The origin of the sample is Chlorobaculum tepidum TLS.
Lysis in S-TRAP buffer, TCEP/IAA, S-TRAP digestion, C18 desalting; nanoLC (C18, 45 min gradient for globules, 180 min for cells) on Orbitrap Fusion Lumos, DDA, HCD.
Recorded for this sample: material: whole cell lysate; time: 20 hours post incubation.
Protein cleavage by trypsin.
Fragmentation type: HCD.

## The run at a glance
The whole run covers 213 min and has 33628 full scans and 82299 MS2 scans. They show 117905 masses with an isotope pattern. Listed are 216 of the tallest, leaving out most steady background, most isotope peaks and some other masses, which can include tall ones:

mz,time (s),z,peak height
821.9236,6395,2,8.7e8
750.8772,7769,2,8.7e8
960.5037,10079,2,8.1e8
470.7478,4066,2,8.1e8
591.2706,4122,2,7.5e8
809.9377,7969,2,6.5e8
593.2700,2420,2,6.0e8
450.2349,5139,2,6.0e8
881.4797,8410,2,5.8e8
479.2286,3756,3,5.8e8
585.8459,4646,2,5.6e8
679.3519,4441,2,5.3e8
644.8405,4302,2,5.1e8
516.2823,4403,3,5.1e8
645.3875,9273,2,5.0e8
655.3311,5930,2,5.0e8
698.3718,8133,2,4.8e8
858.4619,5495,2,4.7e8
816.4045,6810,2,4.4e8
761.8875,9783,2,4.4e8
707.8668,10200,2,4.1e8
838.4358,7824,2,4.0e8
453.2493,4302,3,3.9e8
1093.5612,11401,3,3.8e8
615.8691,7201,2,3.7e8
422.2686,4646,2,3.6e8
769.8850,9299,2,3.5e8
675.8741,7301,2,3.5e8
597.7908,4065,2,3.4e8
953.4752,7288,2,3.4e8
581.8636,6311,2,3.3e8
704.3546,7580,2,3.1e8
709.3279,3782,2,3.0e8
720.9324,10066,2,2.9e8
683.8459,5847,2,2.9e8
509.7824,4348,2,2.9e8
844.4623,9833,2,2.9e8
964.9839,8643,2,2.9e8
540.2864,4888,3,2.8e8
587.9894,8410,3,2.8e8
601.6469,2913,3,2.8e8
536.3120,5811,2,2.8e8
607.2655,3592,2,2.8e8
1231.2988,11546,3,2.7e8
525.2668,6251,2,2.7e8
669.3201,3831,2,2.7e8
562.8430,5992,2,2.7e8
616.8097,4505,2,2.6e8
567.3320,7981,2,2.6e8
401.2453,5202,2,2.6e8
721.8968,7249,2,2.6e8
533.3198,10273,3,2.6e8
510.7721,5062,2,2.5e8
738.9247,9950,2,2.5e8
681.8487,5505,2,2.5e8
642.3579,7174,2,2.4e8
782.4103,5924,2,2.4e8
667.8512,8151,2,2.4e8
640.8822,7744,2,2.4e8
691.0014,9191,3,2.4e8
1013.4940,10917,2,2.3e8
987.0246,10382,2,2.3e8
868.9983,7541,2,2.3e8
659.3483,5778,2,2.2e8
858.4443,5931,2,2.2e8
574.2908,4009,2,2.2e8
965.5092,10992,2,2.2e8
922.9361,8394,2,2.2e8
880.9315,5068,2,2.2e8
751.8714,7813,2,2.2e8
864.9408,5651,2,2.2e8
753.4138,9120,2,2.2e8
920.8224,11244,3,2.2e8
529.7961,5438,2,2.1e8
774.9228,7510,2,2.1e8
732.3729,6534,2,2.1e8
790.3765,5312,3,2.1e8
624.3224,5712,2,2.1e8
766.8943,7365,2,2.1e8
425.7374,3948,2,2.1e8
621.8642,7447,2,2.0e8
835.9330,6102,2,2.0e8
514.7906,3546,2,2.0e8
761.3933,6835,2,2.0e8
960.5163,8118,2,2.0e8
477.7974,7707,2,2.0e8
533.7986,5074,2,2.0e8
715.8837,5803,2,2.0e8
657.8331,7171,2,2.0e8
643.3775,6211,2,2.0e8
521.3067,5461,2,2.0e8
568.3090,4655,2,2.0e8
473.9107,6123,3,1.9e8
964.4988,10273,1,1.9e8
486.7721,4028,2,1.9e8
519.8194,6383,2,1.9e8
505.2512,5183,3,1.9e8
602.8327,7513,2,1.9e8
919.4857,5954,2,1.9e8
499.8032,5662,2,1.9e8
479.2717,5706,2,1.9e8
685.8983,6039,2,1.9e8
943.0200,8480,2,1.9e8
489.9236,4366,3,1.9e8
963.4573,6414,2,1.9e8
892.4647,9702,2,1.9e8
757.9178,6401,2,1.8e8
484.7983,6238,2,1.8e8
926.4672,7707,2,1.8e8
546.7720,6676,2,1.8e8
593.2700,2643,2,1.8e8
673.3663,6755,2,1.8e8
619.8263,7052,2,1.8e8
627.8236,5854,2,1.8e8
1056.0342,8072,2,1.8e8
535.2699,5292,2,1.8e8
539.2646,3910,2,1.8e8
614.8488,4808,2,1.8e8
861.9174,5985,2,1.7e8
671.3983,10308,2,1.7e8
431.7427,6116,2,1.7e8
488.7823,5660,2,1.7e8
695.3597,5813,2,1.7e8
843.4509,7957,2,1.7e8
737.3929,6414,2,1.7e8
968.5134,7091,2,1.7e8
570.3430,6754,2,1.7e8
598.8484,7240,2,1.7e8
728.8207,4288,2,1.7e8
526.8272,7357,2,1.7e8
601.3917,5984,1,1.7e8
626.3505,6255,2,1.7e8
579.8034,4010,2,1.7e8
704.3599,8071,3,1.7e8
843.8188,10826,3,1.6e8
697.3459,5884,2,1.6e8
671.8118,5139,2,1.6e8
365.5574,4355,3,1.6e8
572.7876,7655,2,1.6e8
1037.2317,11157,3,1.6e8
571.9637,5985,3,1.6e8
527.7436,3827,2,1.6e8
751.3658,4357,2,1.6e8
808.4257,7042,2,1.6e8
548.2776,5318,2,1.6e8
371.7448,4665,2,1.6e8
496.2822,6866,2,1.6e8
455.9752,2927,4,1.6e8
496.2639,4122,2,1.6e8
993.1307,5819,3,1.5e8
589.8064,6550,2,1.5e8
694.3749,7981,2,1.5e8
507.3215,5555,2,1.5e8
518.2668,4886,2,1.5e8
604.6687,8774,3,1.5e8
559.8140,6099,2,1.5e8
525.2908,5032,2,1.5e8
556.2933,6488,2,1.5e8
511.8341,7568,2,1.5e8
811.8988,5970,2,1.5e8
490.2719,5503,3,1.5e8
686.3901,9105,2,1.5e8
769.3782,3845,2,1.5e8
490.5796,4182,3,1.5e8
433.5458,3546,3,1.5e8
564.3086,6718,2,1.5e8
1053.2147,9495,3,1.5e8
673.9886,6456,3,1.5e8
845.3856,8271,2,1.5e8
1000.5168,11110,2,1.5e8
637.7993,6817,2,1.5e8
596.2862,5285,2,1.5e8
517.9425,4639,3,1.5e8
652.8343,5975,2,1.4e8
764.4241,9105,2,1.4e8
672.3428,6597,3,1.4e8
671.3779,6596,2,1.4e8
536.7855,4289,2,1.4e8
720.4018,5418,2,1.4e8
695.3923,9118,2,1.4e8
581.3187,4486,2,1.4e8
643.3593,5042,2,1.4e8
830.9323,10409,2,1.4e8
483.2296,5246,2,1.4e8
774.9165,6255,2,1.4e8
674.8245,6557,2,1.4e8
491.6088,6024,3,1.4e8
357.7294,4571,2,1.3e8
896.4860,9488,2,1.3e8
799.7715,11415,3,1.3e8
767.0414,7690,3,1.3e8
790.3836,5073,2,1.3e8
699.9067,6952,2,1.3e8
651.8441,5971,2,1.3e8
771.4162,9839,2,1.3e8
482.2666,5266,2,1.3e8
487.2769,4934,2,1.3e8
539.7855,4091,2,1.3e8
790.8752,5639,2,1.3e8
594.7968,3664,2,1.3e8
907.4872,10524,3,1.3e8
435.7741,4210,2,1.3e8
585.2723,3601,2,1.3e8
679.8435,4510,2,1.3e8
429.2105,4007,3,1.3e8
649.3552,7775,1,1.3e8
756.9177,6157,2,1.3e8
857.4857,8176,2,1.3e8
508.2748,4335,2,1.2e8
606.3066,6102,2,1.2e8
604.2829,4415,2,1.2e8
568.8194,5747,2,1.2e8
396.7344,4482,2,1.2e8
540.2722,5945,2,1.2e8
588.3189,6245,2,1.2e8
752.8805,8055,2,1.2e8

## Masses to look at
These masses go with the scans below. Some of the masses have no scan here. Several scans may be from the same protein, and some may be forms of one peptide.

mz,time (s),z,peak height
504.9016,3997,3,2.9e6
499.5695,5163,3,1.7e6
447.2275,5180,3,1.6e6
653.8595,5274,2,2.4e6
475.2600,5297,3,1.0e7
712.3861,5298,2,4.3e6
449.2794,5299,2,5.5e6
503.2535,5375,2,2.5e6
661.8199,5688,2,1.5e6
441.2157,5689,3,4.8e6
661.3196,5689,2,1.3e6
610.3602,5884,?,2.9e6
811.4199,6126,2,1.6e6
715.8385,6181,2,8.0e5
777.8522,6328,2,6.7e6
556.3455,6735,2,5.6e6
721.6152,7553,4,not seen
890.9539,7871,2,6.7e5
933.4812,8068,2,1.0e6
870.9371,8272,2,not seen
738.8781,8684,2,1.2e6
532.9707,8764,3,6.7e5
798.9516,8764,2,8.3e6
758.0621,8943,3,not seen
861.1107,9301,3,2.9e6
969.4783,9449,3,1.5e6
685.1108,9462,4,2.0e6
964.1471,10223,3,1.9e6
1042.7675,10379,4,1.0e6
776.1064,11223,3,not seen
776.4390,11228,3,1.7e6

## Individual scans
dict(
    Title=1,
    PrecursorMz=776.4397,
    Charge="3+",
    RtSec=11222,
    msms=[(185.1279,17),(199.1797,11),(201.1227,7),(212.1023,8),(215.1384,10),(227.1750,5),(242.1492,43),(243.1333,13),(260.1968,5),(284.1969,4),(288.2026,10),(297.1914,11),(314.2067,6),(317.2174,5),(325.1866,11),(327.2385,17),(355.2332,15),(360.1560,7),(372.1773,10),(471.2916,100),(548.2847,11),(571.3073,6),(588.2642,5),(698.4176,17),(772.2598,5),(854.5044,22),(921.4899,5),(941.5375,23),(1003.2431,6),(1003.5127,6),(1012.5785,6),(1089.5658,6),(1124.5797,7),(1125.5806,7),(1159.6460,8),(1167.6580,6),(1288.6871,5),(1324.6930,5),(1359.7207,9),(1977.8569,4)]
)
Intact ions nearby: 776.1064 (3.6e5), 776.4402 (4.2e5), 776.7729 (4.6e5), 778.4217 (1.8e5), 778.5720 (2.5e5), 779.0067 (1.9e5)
Fragment ions: {"260.1968": "y2 +LK", "317.2174": "y3 +G", "471.2916": "y5 +PG", "698.4176": "y7 +NI", "854.5044": "y9 +GV", "941.5375": "y10 +S", "1012.5785": "y11 +A", "1159.6460": "y12 +F", "1288.6871": "y13 +E", "1359.7207": "y14 +A", "185.1279": "b2 +AL", "242.1492": "b3 +G", "355.2332": "b4 +L", "1167.6580": "b11", "921.4899": "y18-NH3^2", "327.2385": "a4", "199.1797": "int. LI-CO", "212.1023": "int. PGG", "215.1384": "int. IE-CO", "227.1750": "int. LI", "243.1333": "int. IE", "284.1969": "int. LGL", "325.1866": "int. NIP", "372.1773": "int. IEE"}
Likeliest peptide: ALGLIEELKAEFASGVNIPGGLK isolated at M+1 - high, 99%
Protein: succinate dehydrogenase (sdhA, Q8KAA0)

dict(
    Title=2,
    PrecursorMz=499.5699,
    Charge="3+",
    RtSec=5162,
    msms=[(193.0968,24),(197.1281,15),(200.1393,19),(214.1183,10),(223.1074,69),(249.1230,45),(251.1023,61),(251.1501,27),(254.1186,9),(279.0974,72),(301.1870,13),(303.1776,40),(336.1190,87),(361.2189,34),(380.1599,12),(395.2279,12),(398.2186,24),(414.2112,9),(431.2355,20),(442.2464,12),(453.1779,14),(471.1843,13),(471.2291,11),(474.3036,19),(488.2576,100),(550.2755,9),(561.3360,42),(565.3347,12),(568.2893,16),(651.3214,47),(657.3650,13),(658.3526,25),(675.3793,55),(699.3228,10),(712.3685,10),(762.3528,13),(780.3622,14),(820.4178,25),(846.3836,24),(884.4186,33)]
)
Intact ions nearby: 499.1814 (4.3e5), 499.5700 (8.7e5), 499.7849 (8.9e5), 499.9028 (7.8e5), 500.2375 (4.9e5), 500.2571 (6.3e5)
Fragment ions: {"303.1776": "y3 +GAR", "431.2355": "y4 +Q", "488.2576": "y5 +G", "651.3214": "y6 +Y", "780.3622": "y7 +E", "251.1501": "b2 +IH", "398.2186": "b3 +F", "846.3836": "b7", "414.2112": "y4-NH3", "471.2291": "y5-NH3", "762.3528": "y7-H2O", "568.2893": "b5-H2O", "699.3228": "b6-H2O"}
Likeliest peptide: IHFTSMEYGQGAR - high, 99%
Protein: Penicillin-binding protein 1 (ponA, Q8KFZ4)

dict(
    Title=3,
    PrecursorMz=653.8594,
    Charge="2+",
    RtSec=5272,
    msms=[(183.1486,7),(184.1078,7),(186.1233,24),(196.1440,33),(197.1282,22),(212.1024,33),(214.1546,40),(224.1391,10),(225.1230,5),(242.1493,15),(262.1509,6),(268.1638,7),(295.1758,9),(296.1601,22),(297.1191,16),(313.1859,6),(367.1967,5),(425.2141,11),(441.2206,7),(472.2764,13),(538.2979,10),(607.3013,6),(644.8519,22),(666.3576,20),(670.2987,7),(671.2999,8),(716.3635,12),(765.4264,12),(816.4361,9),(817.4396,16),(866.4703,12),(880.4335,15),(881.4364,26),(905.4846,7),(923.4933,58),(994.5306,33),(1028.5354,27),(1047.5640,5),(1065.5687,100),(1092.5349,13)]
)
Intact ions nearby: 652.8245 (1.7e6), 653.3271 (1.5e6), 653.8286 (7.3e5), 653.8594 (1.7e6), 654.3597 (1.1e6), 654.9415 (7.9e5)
Fragment ions: {"262.1509": "y2 +SR", "425.2141": "y3 +Y", "538.2979": "y4 +L", "666.3576": "y5 +Q", "765.4264": "y6 +V", "866.4703": "y7 +T", "923.4933": "y8 +G", "994.5306": "y9 +A", "1065.5687": "y10 +A", "242.1493": "b2 +QI", "313.1859": "b3 +A", "905.4846": "y8-H2O", "1047.5640": "y10-H2O", "224.1391": "b2-H2O", "225.1230": "b2-NH3", "295.1758": "b3-H2O", "296.1601": "b3-NH3", "367.1967": "b4-NH3", "1028.5354": "b10-NH3", "214.1546": "a2", "644.8519": "precursor-H2O^2"}
Likeliest peptide: QIAAGTVQLYSR - high, 99%
Protein: succinate dehydrogenase (sdhA, Q8KAA0)

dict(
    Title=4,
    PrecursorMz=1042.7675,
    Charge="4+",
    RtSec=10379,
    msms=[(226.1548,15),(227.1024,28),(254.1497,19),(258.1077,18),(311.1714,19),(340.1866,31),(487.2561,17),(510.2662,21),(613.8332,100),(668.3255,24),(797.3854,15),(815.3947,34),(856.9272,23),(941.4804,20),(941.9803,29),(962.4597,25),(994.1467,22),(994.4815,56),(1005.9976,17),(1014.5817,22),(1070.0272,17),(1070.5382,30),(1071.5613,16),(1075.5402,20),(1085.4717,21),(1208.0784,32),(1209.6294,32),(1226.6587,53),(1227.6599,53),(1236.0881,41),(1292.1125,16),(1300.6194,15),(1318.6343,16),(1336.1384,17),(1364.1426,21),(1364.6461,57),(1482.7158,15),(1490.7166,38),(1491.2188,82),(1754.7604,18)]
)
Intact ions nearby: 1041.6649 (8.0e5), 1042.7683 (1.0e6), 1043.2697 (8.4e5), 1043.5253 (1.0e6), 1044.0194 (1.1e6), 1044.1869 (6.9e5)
Fragment ions: no assignments
Likeliest peptide: not identified

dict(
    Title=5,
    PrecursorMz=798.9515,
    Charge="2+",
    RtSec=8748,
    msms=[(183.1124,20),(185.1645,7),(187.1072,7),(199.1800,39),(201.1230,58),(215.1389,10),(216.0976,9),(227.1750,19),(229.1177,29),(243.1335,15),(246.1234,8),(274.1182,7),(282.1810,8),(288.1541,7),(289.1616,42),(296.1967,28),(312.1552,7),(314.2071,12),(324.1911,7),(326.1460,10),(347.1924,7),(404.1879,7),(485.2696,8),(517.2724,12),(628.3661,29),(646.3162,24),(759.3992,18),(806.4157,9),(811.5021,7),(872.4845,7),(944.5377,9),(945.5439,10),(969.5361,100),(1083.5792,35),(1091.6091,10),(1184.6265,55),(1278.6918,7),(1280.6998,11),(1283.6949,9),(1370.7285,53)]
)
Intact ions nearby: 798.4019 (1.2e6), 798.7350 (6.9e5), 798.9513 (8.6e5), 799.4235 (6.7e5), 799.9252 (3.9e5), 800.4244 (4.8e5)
Fragment ions: {"289.1616": "y2 +NR", "404.1879": "y3 +D", "517.2724": "y4 +I", "646.3162": "y5 +E", "759.3992": "y6 +I", "872.4845": "y7 +L", "969.5361": "y8 +P", "485.2696": "y8^2", "1083.5792": "y9 +N", "1184.6265": "y10 +T", "1283.6949": "y11 +V", "1370.7285": "y12 +S", "227.1750": "b2 +LI", "314.2071": "b3 +S", "628.3661": "b6 +VTN", "296.1967": "b3-H2O", "199.1800": "a2", "183.1124": "int. IS-H2O", "187.1072": "int. SV", "201.1230": "int. IS", "215.1389": "int. IE-CO", "216.0976": "int. TN", "229.1177": "int. ID", "243.1335": "int. IE", "288.1541": "int. SVT"}
Likeliest peptide: LISVTNPLIEIDNR - high, 99%
Protein: FAD-dependent thymidylate synthase (thyX, Q8KC72)

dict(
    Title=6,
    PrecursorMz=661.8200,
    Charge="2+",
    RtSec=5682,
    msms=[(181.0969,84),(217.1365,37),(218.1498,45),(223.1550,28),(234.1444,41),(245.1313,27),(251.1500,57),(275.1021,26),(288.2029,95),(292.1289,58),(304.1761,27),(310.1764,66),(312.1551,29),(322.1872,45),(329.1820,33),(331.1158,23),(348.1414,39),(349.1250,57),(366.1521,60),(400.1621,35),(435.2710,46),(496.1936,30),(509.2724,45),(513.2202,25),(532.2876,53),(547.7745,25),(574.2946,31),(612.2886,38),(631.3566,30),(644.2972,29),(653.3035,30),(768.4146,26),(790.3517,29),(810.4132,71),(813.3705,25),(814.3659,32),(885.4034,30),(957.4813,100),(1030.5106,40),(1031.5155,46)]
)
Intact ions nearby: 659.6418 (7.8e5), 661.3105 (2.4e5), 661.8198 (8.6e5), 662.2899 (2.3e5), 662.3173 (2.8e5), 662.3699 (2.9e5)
Fragment ions: {"218.1498": "y2 +AK", "532.2876": "y4 +WQ", "631.3566": "y5 +V", "768.4146": "y6 +H", "1030.5106": "y8 +FD", "292.1289": "b2 +YQ", "790.3517": "b6", "329.1820": "y3-NH3", "275.1021": "b2-NH3", "400.1621": "int. FDH", "1031.5155": "y8 iso1"}
Likeliest peptide: YQFDHVWQAK isolated at M+1 - high, 99%
Protein: Penicillin-binding protein 1 (ponA, Q8KFZ4)

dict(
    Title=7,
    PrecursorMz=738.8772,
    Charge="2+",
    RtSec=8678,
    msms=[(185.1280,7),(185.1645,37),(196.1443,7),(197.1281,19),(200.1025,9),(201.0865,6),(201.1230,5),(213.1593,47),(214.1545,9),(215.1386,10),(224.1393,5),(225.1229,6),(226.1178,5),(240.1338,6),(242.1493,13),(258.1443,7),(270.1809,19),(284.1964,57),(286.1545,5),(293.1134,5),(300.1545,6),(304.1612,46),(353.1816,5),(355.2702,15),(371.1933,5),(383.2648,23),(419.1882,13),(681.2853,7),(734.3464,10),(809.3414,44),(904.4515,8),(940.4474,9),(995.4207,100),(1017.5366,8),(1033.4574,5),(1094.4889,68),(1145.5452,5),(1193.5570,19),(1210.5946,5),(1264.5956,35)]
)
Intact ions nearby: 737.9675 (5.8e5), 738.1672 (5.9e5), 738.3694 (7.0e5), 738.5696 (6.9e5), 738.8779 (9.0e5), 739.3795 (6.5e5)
Fragment ions: {"304.1612": "y2 +ER", "419.1882": "y3 +D", "681.2853": "y5 +FD", "809.3414": "y7 +AG", "995.4207": "y8 +W", "1094.4889": "y9 +V", "1193.5570": "y10 +V", "1264.5956": "y11 +A", "213.1593": "b2 +LV", "284.1964": "b3 +A", "383.2648": "b4 +V", "185.1645": "a2", "355.2702": "a4", "270.1809": "int. VAV", "286.1545": "int. VW"}
Likeliest peptide: LVAVVWAGFDDER - high, 99%
Protein: Penicillin-binding protein 1 (ponA, Q8KFZ4)

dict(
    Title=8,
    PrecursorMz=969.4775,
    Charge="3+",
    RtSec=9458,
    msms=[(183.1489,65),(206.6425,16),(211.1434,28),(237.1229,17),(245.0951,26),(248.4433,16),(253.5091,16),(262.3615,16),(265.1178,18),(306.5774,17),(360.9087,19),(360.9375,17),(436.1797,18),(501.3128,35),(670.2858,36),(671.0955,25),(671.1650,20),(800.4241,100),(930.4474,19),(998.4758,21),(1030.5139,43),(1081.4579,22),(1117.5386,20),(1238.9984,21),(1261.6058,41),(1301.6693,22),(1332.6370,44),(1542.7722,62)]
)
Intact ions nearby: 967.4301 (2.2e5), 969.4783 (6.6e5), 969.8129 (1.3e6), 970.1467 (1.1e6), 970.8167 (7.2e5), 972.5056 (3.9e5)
Fragment ions: {"501.3128": "y4", "800.4241": "y7 +PSD", "1030.5139": "y9 +TE", "1117.5386": "y10 +S", "1261.6058": "y12 +GS", "1332.6370": "y13 +A", "1542.7722": "y15 +PI", "265.1178": "b2 +TY", "1081.4579": "b9", "237.1229": "a2", "183.1489": "int. PI-CO", "211.1434": "int. PI", "245.0951": "int. PM(+15.99)", "670.2858": "int. PM(+15.99)PDNV"}
Likeliest peptide: TYFPM(+15.99)PDNVIAVPIAGSSTEPSDVLNR - fairly high, 90%
Protein: Penicillin-binding protein 1 (ponA, Q8KFZ4)

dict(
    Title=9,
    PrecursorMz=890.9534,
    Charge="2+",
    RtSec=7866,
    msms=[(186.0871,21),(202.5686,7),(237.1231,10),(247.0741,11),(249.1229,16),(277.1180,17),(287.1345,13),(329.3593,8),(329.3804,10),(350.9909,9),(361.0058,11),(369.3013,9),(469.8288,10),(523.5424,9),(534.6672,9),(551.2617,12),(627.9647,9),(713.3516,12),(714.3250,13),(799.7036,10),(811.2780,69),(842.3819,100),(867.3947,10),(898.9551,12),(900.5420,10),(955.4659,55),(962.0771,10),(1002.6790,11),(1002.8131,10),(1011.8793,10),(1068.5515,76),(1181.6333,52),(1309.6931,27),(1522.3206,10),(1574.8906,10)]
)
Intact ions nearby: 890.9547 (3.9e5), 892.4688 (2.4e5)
Fragment ions: {"551.2617": "y5", "714.3250": "y6 +Y", "842.3819": "y8 +GA", "955.4659": "y9 +I", "1068.5515": "y10 +L", "1181.6333": "y11 +L", "1309.6931": "y12 +Q", "186.0871": "b2 +GQ", "287.1345": "b3 +T", "713.3516": "b7"}
Likeliest peptide: GQTGQQLLIGAYSAMSR - high, 99%
Protein: succinate dehydrogenase (sdhA, Q8KAA0)

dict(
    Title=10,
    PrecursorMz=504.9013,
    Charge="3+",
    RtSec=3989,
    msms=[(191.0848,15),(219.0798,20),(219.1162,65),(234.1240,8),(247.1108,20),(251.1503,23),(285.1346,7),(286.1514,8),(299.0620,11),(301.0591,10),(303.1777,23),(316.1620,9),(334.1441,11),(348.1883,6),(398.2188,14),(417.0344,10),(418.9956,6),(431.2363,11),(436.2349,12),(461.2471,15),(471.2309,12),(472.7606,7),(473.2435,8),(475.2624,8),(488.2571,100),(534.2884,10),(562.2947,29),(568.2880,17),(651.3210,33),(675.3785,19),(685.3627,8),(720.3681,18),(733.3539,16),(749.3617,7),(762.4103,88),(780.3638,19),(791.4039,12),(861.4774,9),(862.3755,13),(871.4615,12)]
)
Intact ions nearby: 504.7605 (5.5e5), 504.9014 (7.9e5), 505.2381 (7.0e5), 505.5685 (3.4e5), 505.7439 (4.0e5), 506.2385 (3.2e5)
Compared with scan 2, the neutral mass is about 15.99 Da heavier. The peaks in common include scan 2's b2, b3, y3, y4, y5, y6 and y7. Moved by the same mass: scan 2's b7 to 862.3755.
Fragment ions: {"303.1777": "y3 +GAR", "431.2363": "y4 +Q", "488.2571": "y5 +G", "651.3210": "y6 +Y", "780.3638": "y7 +E", "251.1503": "b2 +IH", "398.2188": "b3 +F", "862.3755": "b7", "286.1514": "y3-NH3", "471.2309": "y5-NH3", "568.2880": "b5-H2O"}
Likeliest peptide: IHFTSM(+15.99)EYGQGAR - high, 99%
Protein: Penicillin-binding protein 1 (ponA, Q8KFZ4)
Probably mixed in: M(+15.99)VSISNVSR (2+, m/z 504.76): b2 247.1108, b3 334.1441, y4 475.2624, y5 562.2947, y6 675.3785, y7 762.4103, y8 861.4774

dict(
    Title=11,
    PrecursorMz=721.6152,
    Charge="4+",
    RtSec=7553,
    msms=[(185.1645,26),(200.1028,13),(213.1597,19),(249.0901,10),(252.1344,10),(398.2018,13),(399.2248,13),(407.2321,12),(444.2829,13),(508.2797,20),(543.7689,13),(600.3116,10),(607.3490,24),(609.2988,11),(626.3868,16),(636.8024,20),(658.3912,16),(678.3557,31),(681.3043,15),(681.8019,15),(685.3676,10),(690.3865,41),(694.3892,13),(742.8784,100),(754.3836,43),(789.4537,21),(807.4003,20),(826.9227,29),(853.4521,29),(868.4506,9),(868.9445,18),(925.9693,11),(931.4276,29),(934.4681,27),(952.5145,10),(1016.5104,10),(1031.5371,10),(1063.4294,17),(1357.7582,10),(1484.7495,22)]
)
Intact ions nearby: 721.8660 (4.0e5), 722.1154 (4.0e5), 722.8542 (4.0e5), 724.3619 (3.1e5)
Fragment ions: {"407.2321": "y3 +M(+15.99)LK", "508.2797": "y4 +T", "607.3490": "y5 +V", "754.3836": "y6 +M(+15.99)", "853.4521": "y7 +V", "1016.5104": "y8 +Y", "213.1597": "b2 +VI", "678.3557": "b6", "543.7689": "b10^2", "600.3116": "b11^2 +L", "685.3676": "b13^2 +GL", "1484.7495": "b14 +D", "742.8784": "b14^2", "826.9227": "b16^2 +PA", "934.4681": "b18^2 +TN", "444.2829": "y4-CH4SO", "690.3865": "y6-CH4SO", "789.4537": "y7-CH4SO", "952.5145": "y8-CH4SO", "185.1645": "a2", "249.0901": "int. TM(+15.99)", "399.2248": "int. LGLD"}
Likeliest peptide: VIAEHQPSSHLGLDPATNYVM(+15.99)VTM(+15.99)LK - high, 99%
Protein: Penicillin-binding protein 1 (ponA, Q8KFZ4)

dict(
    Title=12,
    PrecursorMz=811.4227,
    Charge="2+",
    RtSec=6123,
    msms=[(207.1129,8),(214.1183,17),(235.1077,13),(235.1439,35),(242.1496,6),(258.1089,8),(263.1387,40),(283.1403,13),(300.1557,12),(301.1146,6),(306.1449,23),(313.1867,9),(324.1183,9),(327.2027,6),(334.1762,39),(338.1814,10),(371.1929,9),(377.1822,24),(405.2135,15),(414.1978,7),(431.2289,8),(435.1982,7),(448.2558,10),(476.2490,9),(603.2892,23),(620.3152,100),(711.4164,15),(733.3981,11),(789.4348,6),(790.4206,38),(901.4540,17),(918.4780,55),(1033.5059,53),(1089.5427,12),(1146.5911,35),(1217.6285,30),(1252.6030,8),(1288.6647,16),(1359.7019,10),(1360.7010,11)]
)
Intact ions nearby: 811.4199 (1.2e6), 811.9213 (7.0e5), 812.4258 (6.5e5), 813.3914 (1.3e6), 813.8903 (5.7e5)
Fragment ions: {"338.1814": "y2 +YR", "620.3152": "y5 +PAN", "733.3981": "y6 +I", "790.4206": "y7 +G", "918.4780": "y8 +Q", "1033.5059": "y9 +D", "1146.5911": "y10 +I", "1217.6285": "y11 +A", "1288.6647": "y12 +A", "1359.7019": "y13 +A", "263.1387": "b2 +VY", "334.1762": "b3 +A", "405.2135": "b4 +A", "476.2490": "b5 +A", "435.1982": "y3-NH3", "603.2892": "y5-NH3", "901.4540": "y8-NH3", "235.1439": "a2", "448.2558": "a5", "207.1129": "int. YA-CO", "214.1183": "int. AAA", "235.1077": "int. YA", "283.1403": "int. PAN", "300.1557": "int. AID", "301.1146": "int. DQG", "306.1449": "int. YAA", "327.2027": "int. AAAI", "371.1929": "int. AAID", "377.1822": "int. YAAA", "414.1978": "int. IDQG", "1360.7010": "y13 iso1"}
Likeliest peptide: VYAAAIDQGIPANYR - high, 99%
Protein: Penicillin-binding protein 1 (ponA, Q8KFZ4)

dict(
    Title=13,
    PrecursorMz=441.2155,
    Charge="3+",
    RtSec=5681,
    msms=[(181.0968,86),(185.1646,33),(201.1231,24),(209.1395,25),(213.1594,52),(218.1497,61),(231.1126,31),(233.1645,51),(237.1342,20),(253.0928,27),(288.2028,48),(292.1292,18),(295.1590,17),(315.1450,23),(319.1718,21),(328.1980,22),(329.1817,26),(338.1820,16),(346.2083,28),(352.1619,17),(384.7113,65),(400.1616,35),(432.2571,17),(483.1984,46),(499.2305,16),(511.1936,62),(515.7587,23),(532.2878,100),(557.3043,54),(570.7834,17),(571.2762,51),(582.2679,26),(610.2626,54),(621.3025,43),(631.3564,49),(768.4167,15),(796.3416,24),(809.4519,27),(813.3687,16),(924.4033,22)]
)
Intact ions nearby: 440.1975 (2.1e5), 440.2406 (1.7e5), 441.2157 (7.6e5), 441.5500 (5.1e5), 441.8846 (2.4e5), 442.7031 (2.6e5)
Fragment ions: {"218.1497": "y2 +AK", "346.2083": "y3 +Q", "532.2878": "y4 +W", "631.3564": "y5 +V", "768.4167": "y6 +H", "384.7113": "y6^2", "515.7587": "y8^2 +FD", "292.1292": "b2 +YQ", "201.1231": "y2-NH3", "328.1980": "y3-H2O", "329.1817": "y3-NH3", "570.7834": "y9-H2O^2", "571.2762": "y9-NH3^2", "352.1619": "int. DHV", "400.1616": "int. FDH", "499.2305": "int. FDHV"}
Likeliest peptide: YQFDHVWQAK - high, 99%
Protein: Penicillin-binding protein 1 (ponA, Q8KFZ4)

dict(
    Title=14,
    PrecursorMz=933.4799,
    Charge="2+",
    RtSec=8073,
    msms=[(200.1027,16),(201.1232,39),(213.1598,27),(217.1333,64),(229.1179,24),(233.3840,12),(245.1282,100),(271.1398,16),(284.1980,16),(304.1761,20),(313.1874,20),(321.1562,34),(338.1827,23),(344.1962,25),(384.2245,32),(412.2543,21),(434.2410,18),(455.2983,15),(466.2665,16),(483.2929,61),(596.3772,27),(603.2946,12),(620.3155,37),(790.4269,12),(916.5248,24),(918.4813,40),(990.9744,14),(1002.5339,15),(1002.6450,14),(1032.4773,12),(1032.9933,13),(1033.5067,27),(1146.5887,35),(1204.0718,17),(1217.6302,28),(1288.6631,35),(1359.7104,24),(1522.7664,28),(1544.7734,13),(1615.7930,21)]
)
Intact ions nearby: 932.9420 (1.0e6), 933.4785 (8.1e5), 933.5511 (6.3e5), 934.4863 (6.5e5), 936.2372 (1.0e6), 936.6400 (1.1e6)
Compared with scan 12, the neutral mass is about 244.11 Da heavier. Recurring here: scan 12's y5, y7, y8, y9, y10, y11, y12 and y13.
Fragment ions: {"338.1827": "y2 +YR", "620.3155": "y5 +PAN", "790.4269": "y7 +GI", "918.4813": "y8 +Q", "1033.5067": "y9 +D", "1146.5887": "y10 +I", "1217.6302": "y11 +A", "1288.6631": "y12 +A", "1359.7104": "y13 +A", "1522.7664": "y14 +Y", "245.1282": "b2 +PF", "344.1962": "b3 +V", "321.1562": "y2-NH3", "603.2946": "y5-NH3", "217.1333": "a2", "201.1232": "int. ID-CO", "229.1179": "int. ID"}
Likeliest peptide: PFVYAAAIDQGIPANYR - high, 99%
Protein: Penicillin-binding protein 1 (ponA, Q8KFZ4)

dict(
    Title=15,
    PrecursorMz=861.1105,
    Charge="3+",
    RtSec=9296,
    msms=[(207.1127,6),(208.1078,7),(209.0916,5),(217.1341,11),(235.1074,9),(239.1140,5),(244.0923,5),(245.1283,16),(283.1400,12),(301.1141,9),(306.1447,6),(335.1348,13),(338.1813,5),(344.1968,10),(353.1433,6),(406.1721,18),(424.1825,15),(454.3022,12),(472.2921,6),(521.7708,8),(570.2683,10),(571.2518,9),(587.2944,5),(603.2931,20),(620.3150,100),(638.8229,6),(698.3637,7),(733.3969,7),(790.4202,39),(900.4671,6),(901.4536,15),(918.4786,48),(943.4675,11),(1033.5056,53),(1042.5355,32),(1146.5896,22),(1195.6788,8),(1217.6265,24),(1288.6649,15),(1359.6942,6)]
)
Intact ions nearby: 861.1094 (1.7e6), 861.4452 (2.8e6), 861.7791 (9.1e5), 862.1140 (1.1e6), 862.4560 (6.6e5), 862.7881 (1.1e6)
Against scan 14, the neutral mass is about 715.36 Da heavier. The peaks in common include scan 14's y5, y7, y8, y9, y10, y11, y12 and y13.
Fragment ions: {"338.1813": "y2 +YR", "620.3150": "y5 +PAN", "733.3969": "y6 +I", "790.4202": "y7 +G", "918.4786": "y8 +Q", "1033.5056": "y9 +D", "1146.5896": "y10 +I", "1217.6265": "y11 +A", "1288.6649": "y12 +A", "1359.6942": "y13 +A", "283.1400": "b3 +QPG", "603.2931": "y5-NH3", "901.4536": "y8-NH3", "208.1078": "b2-H2O", "209.0916": "b2-NH3", "353.1433": "b4-NH3", "424.1825": "b5-NH3", "570.2683": "b6-H2O", "571.2518": "b6-NH3", "698.3637": "b7-H2O", "943.4675": "b9-NH3", "1042.5355": "b10-NH3", "521.7708": "b10-NH3^2", "638.8229": "b12-NH3^2", "207.1127": "int. YA-CO", "217.1341": "int. PF-CO", "235.1074": "int. YA", "244.0923": "int. DQ", "245.1283": "int. PF", "301.1141": "int. DQG", "306.1447": "int. SAF", "344.1968": "int. PFV", "472.2921": "int. KPFV"}
Likeliest peptide: QPGSAFKPFVYAAAIDQGIPANYR - fairly high, 90%
Protein: Penicillin-binding protein 1 (ponA, Q8KFZ4)

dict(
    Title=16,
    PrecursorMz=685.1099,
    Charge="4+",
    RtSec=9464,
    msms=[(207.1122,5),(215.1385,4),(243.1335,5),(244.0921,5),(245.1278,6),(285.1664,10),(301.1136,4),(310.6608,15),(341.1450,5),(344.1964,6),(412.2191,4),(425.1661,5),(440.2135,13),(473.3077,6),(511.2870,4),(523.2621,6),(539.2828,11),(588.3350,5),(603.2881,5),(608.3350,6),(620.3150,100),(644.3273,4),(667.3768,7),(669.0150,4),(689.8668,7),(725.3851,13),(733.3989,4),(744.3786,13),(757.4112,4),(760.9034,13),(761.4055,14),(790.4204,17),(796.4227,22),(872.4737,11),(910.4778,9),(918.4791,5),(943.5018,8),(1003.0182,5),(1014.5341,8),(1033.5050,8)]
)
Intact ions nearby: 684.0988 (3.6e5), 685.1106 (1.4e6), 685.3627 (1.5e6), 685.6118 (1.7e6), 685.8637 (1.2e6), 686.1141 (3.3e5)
Compared with scan 15, the neutral mass is about 156.10 Da heavier. Shared peaks include that scan's y5, y6, y7, y8 and y9.
Fragment ions: {"523.2621": "y4", "620.3150": "y5 +P", "310.6608": "y5^2", "733.3989": "y6 +I", "790.4204": "y7 +G", "918.4791": "y8 +Q", "1033.5050": "y9 +D", "285.1664": "b2 +RQ", "744.3786": "b7", "872.4737": "b8 +K", "608.3350": "b11^2 +PFV", "689.8668": "b12^2 +Y", "725.3851": "b13^2 +A", "760.9034": "b14^2 +A", "796.4227": "b15^2 +A", "910.4778": "b17^2 +ID", "1003.0182": "b19^2 +QG", "669.0150": "b19^3", "603.2881": "y5-NH3", "244.0921": "int. DQ", "245.1278": "int. PF", "301.1136": "int. DQG", "344.1964": "int. PFV", "761.4055": "b14^2 iso1"}
Likeliest peptide: RQPGSAFKPFVYAAAIDQGIPANYR - high, 99%
Protein: Penicillin-binding protein 1 (ponA, Q8KFZ4)

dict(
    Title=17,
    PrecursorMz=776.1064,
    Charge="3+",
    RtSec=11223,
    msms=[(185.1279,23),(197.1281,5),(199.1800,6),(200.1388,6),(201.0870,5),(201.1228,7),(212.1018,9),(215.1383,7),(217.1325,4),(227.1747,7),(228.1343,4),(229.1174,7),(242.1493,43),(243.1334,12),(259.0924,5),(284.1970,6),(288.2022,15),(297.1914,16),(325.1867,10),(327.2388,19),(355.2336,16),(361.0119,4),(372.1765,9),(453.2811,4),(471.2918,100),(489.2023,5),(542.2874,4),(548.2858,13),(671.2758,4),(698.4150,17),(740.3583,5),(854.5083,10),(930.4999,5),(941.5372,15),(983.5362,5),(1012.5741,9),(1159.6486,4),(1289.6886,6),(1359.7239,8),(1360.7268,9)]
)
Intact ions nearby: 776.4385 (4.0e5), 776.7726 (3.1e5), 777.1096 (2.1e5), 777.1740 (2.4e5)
Fragment ions: {"471.2918": "y5", "698.4150": "y7 +NI", "854.5083": "y9 +GV", "941.5372": "y10 +S", "1012.5741": "y11 +A", "1159.6486": "y12 +F", "1359.7239": "y14 +AE", "185.1279": "b2 +AL", "242.1493": "b3 +G", "355.2336": "b4 +L", "327.2388": "a4", "199.1800": "int. LI-CO", "200.1388": "int. KA", "201.0870": "int. AE", "212.1018": "int. PGG", "215.1383": "int. IE-CO", "227.1747": "int. LI", "228.1343": "int. NI", "243.1334": "int. IE", "259.0924": "int. EE", "284.1970": "int. LGL", "325.1867": "int. NIP", "372.1765": "int. IEE", "1360.7268": "y14 iso1"}
Likeliest peptide: ALGLIEELKAEFASGVNIPGGLK - fairly high, 90%
Protein: succinate dehydrogenase (sdhA, Q8KAA0)

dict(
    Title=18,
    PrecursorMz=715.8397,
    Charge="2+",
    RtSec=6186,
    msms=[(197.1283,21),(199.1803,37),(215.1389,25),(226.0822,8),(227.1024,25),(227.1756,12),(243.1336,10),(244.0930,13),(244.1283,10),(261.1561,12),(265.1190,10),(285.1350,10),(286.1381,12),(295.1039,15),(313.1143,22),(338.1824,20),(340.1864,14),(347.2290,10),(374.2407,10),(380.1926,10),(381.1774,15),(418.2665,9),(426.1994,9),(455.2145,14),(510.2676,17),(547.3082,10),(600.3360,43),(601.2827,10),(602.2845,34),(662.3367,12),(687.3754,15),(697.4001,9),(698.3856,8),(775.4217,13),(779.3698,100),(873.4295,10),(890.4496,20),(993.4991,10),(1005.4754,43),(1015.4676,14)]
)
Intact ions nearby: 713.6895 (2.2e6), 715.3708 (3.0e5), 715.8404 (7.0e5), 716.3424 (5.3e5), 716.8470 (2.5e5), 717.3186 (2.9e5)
Fragment ions: {"347.2290": "y3 +TVK", "418.2665": "y4 +A", "547.3082": "y5 +E", "662.3367": "y6 +D", "775.4217": "y7 +L", "890.4496": "y8 +D", "1005.4754": "y9 +D", "226.0822": "b2 +(-17.03)-QN", "313.1143": "b3 +S", "426.1994": "b4 +L", "873.4295": "y8-NH3", "295.1039": "b3-H2O"}
Likeliest peptide: (-17.03)-QNSLDDLDEATVK - fairly high, 90%
Protein: FAD-dependent thymidylate synthase (thyX, Q8KC72)

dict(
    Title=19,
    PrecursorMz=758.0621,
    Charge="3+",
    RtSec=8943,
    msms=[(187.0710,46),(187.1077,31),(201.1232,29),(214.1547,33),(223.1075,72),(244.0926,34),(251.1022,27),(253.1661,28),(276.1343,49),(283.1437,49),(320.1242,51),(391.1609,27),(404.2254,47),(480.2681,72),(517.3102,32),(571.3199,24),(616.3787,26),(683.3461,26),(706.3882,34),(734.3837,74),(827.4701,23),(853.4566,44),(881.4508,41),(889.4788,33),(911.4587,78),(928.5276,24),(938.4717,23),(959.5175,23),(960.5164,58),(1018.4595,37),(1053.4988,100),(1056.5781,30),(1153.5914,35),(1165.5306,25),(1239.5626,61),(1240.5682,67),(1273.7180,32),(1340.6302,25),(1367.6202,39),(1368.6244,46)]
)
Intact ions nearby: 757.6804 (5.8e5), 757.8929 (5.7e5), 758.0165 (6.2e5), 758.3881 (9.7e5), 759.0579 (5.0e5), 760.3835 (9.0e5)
Fragment ions: {"571.3199": "y9^2", "1018.4595": "b9", "201.1232": "a2"}
Likeliest peptide: VEDFIELGDLM(+15.99)VRDALHRK - low, 40%; or other - low, 60%
Protein: succinate dehydrogenase (sdhA, Q8KAA0), if the peptide is right
Probably mixed in: RPDLNSIDLEGATQM(+15.99)VIGTAR (3+, m/z 758.39): y4 404.2254, y5 517.3102, y6 616.3787, b6 683.3461, b8 911.4587, b10 1153.5914

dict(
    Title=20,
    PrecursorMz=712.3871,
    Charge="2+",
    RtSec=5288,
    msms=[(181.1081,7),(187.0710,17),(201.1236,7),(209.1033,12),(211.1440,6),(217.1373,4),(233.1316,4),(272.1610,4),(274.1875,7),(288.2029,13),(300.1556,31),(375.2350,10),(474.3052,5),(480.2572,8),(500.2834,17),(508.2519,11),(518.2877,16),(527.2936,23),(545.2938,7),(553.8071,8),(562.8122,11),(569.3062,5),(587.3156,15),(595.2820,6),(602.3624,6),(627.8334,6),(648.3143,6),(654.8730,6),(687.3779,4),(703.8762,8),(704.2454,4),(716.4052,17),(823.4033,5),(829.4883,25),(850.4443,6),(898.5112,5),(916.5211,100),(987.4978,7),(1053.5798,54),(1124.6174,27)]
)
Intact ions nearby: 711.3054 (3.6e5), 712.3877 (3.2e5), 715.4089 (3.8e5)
Fragment ions: {"274.1875": "y2 +VR", "375.2350": "y3 +T", "474.3052": "y4 +V", "602.3624": "y5 +Q", "716.4052": "y6 +N", "829.4883": "y7 +L", "916.5211": "y8 +S", "1053.5798": "y9 +H", "527.2936": "y9^2", "1124.6174": "y10 +A", "562.8122": "y10^2", "654.8730": "y12^2 +AL", "187.0710": "b2 +DA", "300.1556": "b3 +L", "508.2519": "b5 +AH", "595.2820": "b6 +S", "898.5112": "y8-H2O", "518.2877": "y9-H2O^2", "553.8071": "y10-H2O^2", "272.1610": "a3", "480.2572": "a5", "703.8762": "precursor-NH3^2", "181.1081": "int. AH-CO", "201.1236": "int. SL", "209.1033": "int. AH"}
Likeliest peptide: DALAHSLNQVTVR - high, 99%
Protein: Penicillin-binding protein 1 (ponA, Q8KFZ4)

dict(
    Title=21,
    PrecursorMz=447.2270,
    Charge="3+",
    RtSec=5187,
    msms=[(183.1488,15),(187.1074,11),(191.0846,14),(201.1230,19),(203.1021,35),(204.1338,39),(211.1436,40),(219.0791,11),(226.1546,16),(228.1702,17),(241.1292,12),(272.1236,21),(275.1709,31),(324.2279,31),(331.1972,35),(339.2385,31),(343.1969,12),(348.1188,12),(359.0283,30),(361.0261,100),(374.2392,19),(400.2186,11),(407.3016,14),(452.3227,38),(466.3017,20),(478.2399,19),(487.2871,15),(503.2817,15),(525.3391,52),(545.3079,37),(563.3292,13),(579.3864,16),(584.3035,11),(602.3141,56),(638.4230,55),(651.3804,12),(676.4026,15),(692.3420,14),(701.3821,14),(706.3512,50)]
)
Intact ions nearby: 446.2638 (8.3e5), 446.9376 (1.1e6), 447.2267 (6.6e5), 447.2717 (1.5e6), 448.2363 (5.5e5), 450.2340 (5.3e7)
Fragment ions: {"204.1338": "y2 +GK", "275.1709": "y3 +A", "374.2392": "y4 +V", "503.2817": "y5 +E", "478.2399": "b4", "706.3512": "b6 +LD", "187.1074": "y2-NH3", "241.1292": "b2-NH3"}
Likeliest peptide: TRYGLDMEVAGK - high, 99%
Protein: Penicillin-binding protein 1 (ponA, Q8KFZ4)

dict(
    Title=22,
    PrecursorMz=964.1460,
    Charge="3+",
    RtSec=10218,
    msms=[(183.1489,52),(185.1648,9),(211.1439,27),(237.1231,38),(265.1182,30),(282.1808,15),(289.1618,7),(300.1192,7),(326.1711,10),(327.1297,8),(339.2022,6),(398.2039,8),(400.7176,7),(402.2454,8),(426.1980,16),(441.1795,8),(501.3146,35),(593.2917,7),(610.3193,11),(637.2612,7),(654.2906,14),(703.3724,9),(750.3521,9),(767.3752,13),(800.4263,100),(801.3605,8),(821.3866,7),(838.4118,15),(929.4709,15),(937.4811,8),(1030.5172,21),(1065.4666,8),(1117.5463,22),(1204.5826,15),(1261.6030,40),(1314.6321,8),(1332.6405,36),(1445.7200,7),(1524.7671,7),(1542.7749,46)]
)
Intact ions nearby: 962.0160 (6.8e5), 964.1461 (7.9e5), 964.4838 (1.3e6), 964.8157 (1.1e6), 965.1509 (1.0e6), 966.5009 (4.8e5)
Against scan 8, the neutral mass is about 15.99 Da lighter. The peaks in common include scan 8's b2, y4, y7, y9, y10, y12, y13 and y15. Moved by the same mass: scan 8's b9 to 1065.4666.
Fragment ions: {"289.1618": "y2 +NR", "402.2454": "y3 +L", "501.3146": "y4 +V", "703.3724": "y6 +SD", "800.4263": "y7 +P", "400.7176": "y7^2", "929.4709": "y8 +E", "1030.5172": "y9 +T", "1117.5463": "y10 +S", "1204.5826": "y11 +S", "1261.6030": "y12 +G", "1332.6405": "y13 +A", "1542.7749": "y15 +PI", "265.1182": "b2 +TY", "1065.4666": "b9", "1445.7200": "b13", "1314.6321": "y13-H2O", "1524.7671": "y15-H2O", "237.1231": "a2", "183.1489": "int. PI-CO", "211.1439": "int. PI", "282.1808": "int. PIA", "300.1192": "int. PSD", "327.1297": "int. PDN", "339.2022": "int. PIAG", "426.1980": "int. PDNV", "441.1795": "int. PMPD", "610.3193": "int. PDNVIA", "654.2906": "int. PMPDNV"}
Likeliest peptide: TYFPMPDNVIAVPIAGSSTEPSDVLNR - high, 99%
Protein: Penicillin-binding protein 1 (ponA, Q8KFZ4)

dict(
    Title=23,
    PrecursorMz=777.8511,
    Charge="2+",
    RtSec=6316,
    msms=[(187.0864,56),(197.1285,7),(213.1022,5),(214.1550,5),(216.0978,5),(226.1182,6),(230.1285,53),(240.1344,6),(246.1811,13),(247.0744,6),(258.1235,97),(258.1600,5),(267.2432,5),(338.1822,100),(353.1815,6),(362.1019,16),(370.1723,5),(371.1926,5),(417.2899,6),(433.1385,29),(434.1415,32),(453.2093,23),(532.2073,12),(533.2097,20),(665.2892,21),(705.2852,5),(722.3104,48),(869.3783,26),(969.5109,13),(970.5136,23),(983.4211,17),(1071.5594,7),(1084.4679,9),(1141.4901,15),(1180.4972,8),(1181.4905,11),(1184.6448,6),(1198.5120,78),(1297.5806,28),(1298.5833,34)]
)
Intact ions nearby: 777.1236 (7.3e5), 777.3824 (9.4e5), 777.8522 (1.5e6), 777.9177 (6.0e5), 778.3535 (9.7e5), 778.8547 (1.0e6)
Fragment ions: {"338.1822": "y2 +YR", "453.2093": "y3 +D", "665.2892": "y5 +PD", "722.3104": "y6 +G", "869.3783": "y7 +F", "983.4211": "y8 +N", "1084.4679": "y9 +T", "1141.4901": "y10 +G", "1198.5120": "y11 +G", "1297.5806": "y12 +V", "258.1235": "b2 +AW", "705.2852": "y6-NH3", "1180.4972": "y11-H2O", "1181.4905": "y11-NH3", "230.1285": "a2", "216.0978": "int. TN", "1298.5833": "y12 iso1"}
Likeliest peptide: AWVGGTNFGPDDYR - high, 99%
Protein: Penicillin-binding protein 1 (ponA, Q8KFZ4)

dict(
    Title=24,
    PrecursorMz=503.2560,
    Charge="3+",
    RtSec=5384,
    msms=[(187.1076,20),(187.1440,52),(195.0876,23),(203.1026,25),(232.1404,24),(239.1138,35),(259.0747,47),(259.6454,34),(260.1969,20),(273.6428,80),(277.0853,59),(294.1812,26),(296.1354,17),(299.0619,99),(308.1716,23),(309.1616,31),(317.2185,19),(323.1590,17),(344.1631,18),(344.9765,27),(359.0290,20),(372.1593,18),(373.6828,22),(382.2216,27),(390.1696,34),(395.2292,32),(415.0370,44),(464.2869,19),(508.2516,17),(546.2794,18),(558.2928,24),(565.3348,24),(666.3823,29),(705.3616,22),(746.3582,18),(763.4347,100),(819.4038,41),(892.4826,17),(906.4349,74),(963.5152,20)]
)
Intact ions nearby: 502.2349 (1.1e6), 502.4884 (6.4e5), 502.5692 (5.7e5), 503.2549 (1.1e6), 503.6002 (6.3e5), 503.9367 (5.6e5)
Fragment ions: no assignments
Likeliest peptide: no reliable match
Several fragments fit a peptide of similar m/z: THGIHAEPTTFGLK (3+, m/z 503.60): b2 239.1138, y2 260.1969, b3 296.1354, y3 317.2185, y4 464.2869, b5 546.2794, y5 565.3348, y6 666.3823, b7 746.3582, y7 763.4347, y8 892.4826, y9 963.5152

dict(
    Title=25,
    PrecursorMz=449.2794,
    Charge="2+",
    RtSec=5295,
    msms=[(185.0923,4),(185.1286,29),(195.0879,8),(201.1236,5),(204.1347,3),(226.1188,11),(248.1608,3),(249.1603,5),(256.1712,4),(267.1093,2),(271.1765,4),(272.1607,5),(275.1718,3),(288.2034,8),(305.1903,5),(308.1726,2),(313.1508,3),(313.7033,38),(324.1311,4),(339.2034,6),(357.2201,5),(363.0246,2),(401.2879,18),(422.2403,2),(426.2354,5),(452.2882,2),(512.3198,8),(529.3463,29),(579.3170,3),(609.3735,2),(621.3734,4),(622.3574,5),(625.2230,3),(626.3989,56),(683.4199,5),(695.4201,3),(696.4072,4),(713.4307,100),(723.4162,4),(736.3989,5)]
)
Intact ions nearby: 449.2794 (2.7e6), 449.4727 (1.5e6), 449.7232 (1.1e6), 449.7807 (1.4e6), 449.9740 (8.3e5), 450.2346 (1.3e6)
Fragment ions: {"288.2034": "y2 +LR", "401.2879": "y3 +I", "529.3463": "y4 +Q", "626.3989": "y5 +P", "313.7033": "y5^2", "713.4307": "y6 +S", "357.2201": "y6^2", "185.1286": "b2 +AI", "272.1607": "b3 +S", "271.1765": "y2-NH3", "512.3198": "y4-NH3", "609.3735": "y5-NH3", "305.1903": "y5-NH3^2", "695.4201": "y6-H2O", "696.4072": "y6-NH3", "185.0923": "int. SP", "201.1236": "int. IS", "226.1188": "int. PQ", "313.1508": "int. SPQ", "339.2034": "int. PQI", "426.2354": "int. ISPQ", "452.2882": "int. PQIL"}
Likeliest peptide: AISPQILR - high, 99%
Protein: FAD-dependent thymidylate synthase (thyX, Q8KC72)

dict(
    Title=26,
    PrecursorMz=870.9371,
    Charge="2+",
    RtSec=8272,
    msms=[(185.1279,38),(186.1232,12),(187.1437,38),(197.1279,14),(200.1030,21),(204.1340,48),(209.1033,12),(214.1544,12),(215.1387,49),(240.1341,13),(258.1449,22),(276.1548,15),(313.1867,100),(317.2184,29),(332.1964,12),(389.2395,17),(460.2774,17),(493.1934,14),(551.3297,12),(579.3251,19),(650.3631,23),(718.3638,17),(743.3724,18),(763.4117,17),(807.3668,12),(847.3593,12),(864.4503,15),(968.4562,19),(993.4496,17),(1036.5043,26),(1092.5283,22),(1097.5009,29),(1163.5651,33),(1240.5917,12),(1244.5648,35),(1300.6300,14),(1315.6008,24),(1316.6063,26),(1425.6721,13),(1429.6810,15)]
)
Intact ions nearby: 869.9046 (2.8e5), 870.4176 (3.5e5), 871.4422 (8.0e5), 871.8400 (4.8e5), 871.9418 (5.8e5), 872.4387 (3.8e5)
Fragment ions: {"276.1548": "y2 +EK", "389.2395": "y3 +L", "460.2774": "y4 +A", "718.3638": "y6 +EE", "968.4562": "y8 +SY", "1097.5009": "y9 +E", "1244.5648": "y10 +F", "1315.6008": "y11 +A", "185.1279": "b2 +IA", "313.1867": "b3 +Q", "258.1449": "y2-H2O", "332.1964": "int. LAF", "493.1934": "int. YEEA", "1316.6063": "y11 iso1"}
Likeliest peptide: IAQLAFESYEEALEK - high, 99%
Protein: FAD-dependent thymidylate synthase (thyX, Q8KC72)

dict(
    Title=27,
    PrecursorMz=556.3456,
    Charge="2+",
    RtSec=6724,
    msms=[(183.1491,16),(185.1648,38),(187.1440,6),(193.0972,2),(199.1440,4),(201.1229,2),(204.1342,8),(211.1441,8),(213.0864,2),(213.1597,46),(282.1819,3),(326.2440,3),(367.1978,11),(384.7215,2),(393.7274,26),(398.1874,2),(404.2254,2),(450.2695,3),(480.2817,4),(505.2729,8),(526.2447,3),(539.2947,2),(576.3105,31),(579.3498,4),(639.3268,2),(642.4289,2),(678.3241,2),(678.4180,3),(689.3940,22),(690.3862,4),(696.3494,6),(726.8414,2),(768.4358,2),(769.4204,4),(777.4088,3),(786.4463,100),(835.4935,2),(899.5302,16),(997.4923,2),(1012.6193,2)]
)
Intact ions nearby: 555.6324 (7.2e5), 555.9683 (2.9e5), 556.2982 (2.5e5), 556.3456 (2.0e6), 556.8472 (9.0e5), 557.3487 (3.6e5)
Fragment ions: {"404.2254": "y3 +QTR", "505.2729": "y4 +T", "576.3105": "y5 +A", "689.3940": "y6 +L", "786.4463": "y7 +P", "393.7274": "y7^2", "899.5302": "y8 +L", "450.2695": "y8^2", "1012.6193": "y9 +L", "213.1597": "b2 +VL", "326.2440": "b3 +L", "768.4358": "y7-H2O", "769.4204": "y7-NH3", "384.7215": "y7-H2O^2", "185.1648": "a2", "183.1491": "int. LP-CO", "211.1441": "int. LP", "282.1819": "int. PLA"}
Likeliest peptide: VLLPLATQTR - high, 99%
Protein: FAD-dependent thymidylate synthase (thyX, Q8KC72)

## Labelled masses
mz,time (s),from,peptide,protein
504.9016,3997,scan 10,IHFTSM(+15.99)EYGQGAR,ponA
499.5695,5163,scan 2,IHFTSMEYGQGAR,ponA
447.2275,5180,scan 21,TRYGLDMEVAGK,ponA
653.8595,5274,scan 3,QIAAGTVQLYSR,sdhA
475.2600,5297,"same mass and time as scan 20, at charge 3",DALAHSLNQVTVR,ponA
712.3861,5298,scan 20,DALAHSLNQVTVR,ponA
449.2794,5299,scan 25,AISPQILR,thyX
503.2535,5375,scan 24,unknown,-
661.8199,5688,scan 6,YQFDHVWQAK isolated at M+1,ponA
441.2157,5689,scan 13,YQFDHVWQAK,ponA
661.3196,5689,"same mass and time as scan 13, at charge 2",YQFDHVWQAK,ponA
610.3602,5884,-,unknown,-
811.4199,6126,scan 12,VYAAAIDQGIPANYR,ponA
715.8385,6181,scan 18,(-17.03)-QNSLDDLDEATVK,thyX
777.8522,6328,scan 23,AWVGGTNFGPDDYR,ponA
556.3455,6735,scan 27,VLLPLATQTR,thyX
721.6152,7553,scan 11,VIAEHQPSSHLGLDPATNYVM(+15.99)VTM(+15.99)LK,ponA
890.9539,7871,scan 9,GQTGQQLLIGAYSAMSR,sdhA
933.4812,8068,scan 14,PFVYAAAIDQGIPANYR,ponA
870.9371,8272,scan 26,IAQLAFESYEEALEK,thyX
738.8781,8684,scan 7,LVAVVWAGFDDER,ponA
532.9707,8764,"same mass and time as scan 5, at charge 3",LISVTNPLIEIDNR,thyX
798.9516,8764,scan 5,LISVTNPLIEIDNR,thyX
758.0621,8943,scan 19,VEDFIELGDLM(+15.99)VRDALHRK (only a guess),"sdhA, if the peptide is right"
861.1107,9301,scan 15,QPGSAFKPFVYAAAIDQGIPANYR,ponA
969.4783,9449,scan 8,TYFPM(+15.99)PDNVIAVPIAGSSTEPSDVLNR,ponA
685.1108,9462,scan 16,RQPGSAFKPFVYAAAIDQGIPANYR,ponA
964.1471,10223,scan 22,TYFPMPDNVIAVPIAGSSTEPSDVLNR,ponA
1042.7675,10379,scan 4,unknown,-
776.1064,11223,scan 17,ALGLIEELKAEFASGVNIPGGLK,sdhA
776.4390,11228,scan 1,ALGLIEELKAEFASGVNIPGGLK isolated at M+1,sdhA

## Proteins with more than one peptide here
- Scans 1, 3, 9 and 17: 3 peptides of succinate dehydrogenase (sdhA, Q8KAA0). These scans cover residues 161-189 and 534-556 of its 646 residues. Scan 19 may belong here too.
- Scans 2, 6, 7, 8, 10, 11, 12, 13, 14, 15, 16, 20, 21, 22 and 23: 12 peptides of Penicillin-binding protein 1 (ponA, Q8KFZ4). These scans cover residues 389-437, 470-482, 553-578, 591-602, 621-646 and 670-696 of its 763 residues.
- Scans 5, 18, 25, 26 and 27: 5 peptides of FAD-dependent thymidylate synthase (thyX, Q8KC72). These scans cover residues 5-18, 72-79, 112-124, 133-147 and 156-165 of its 219 residues.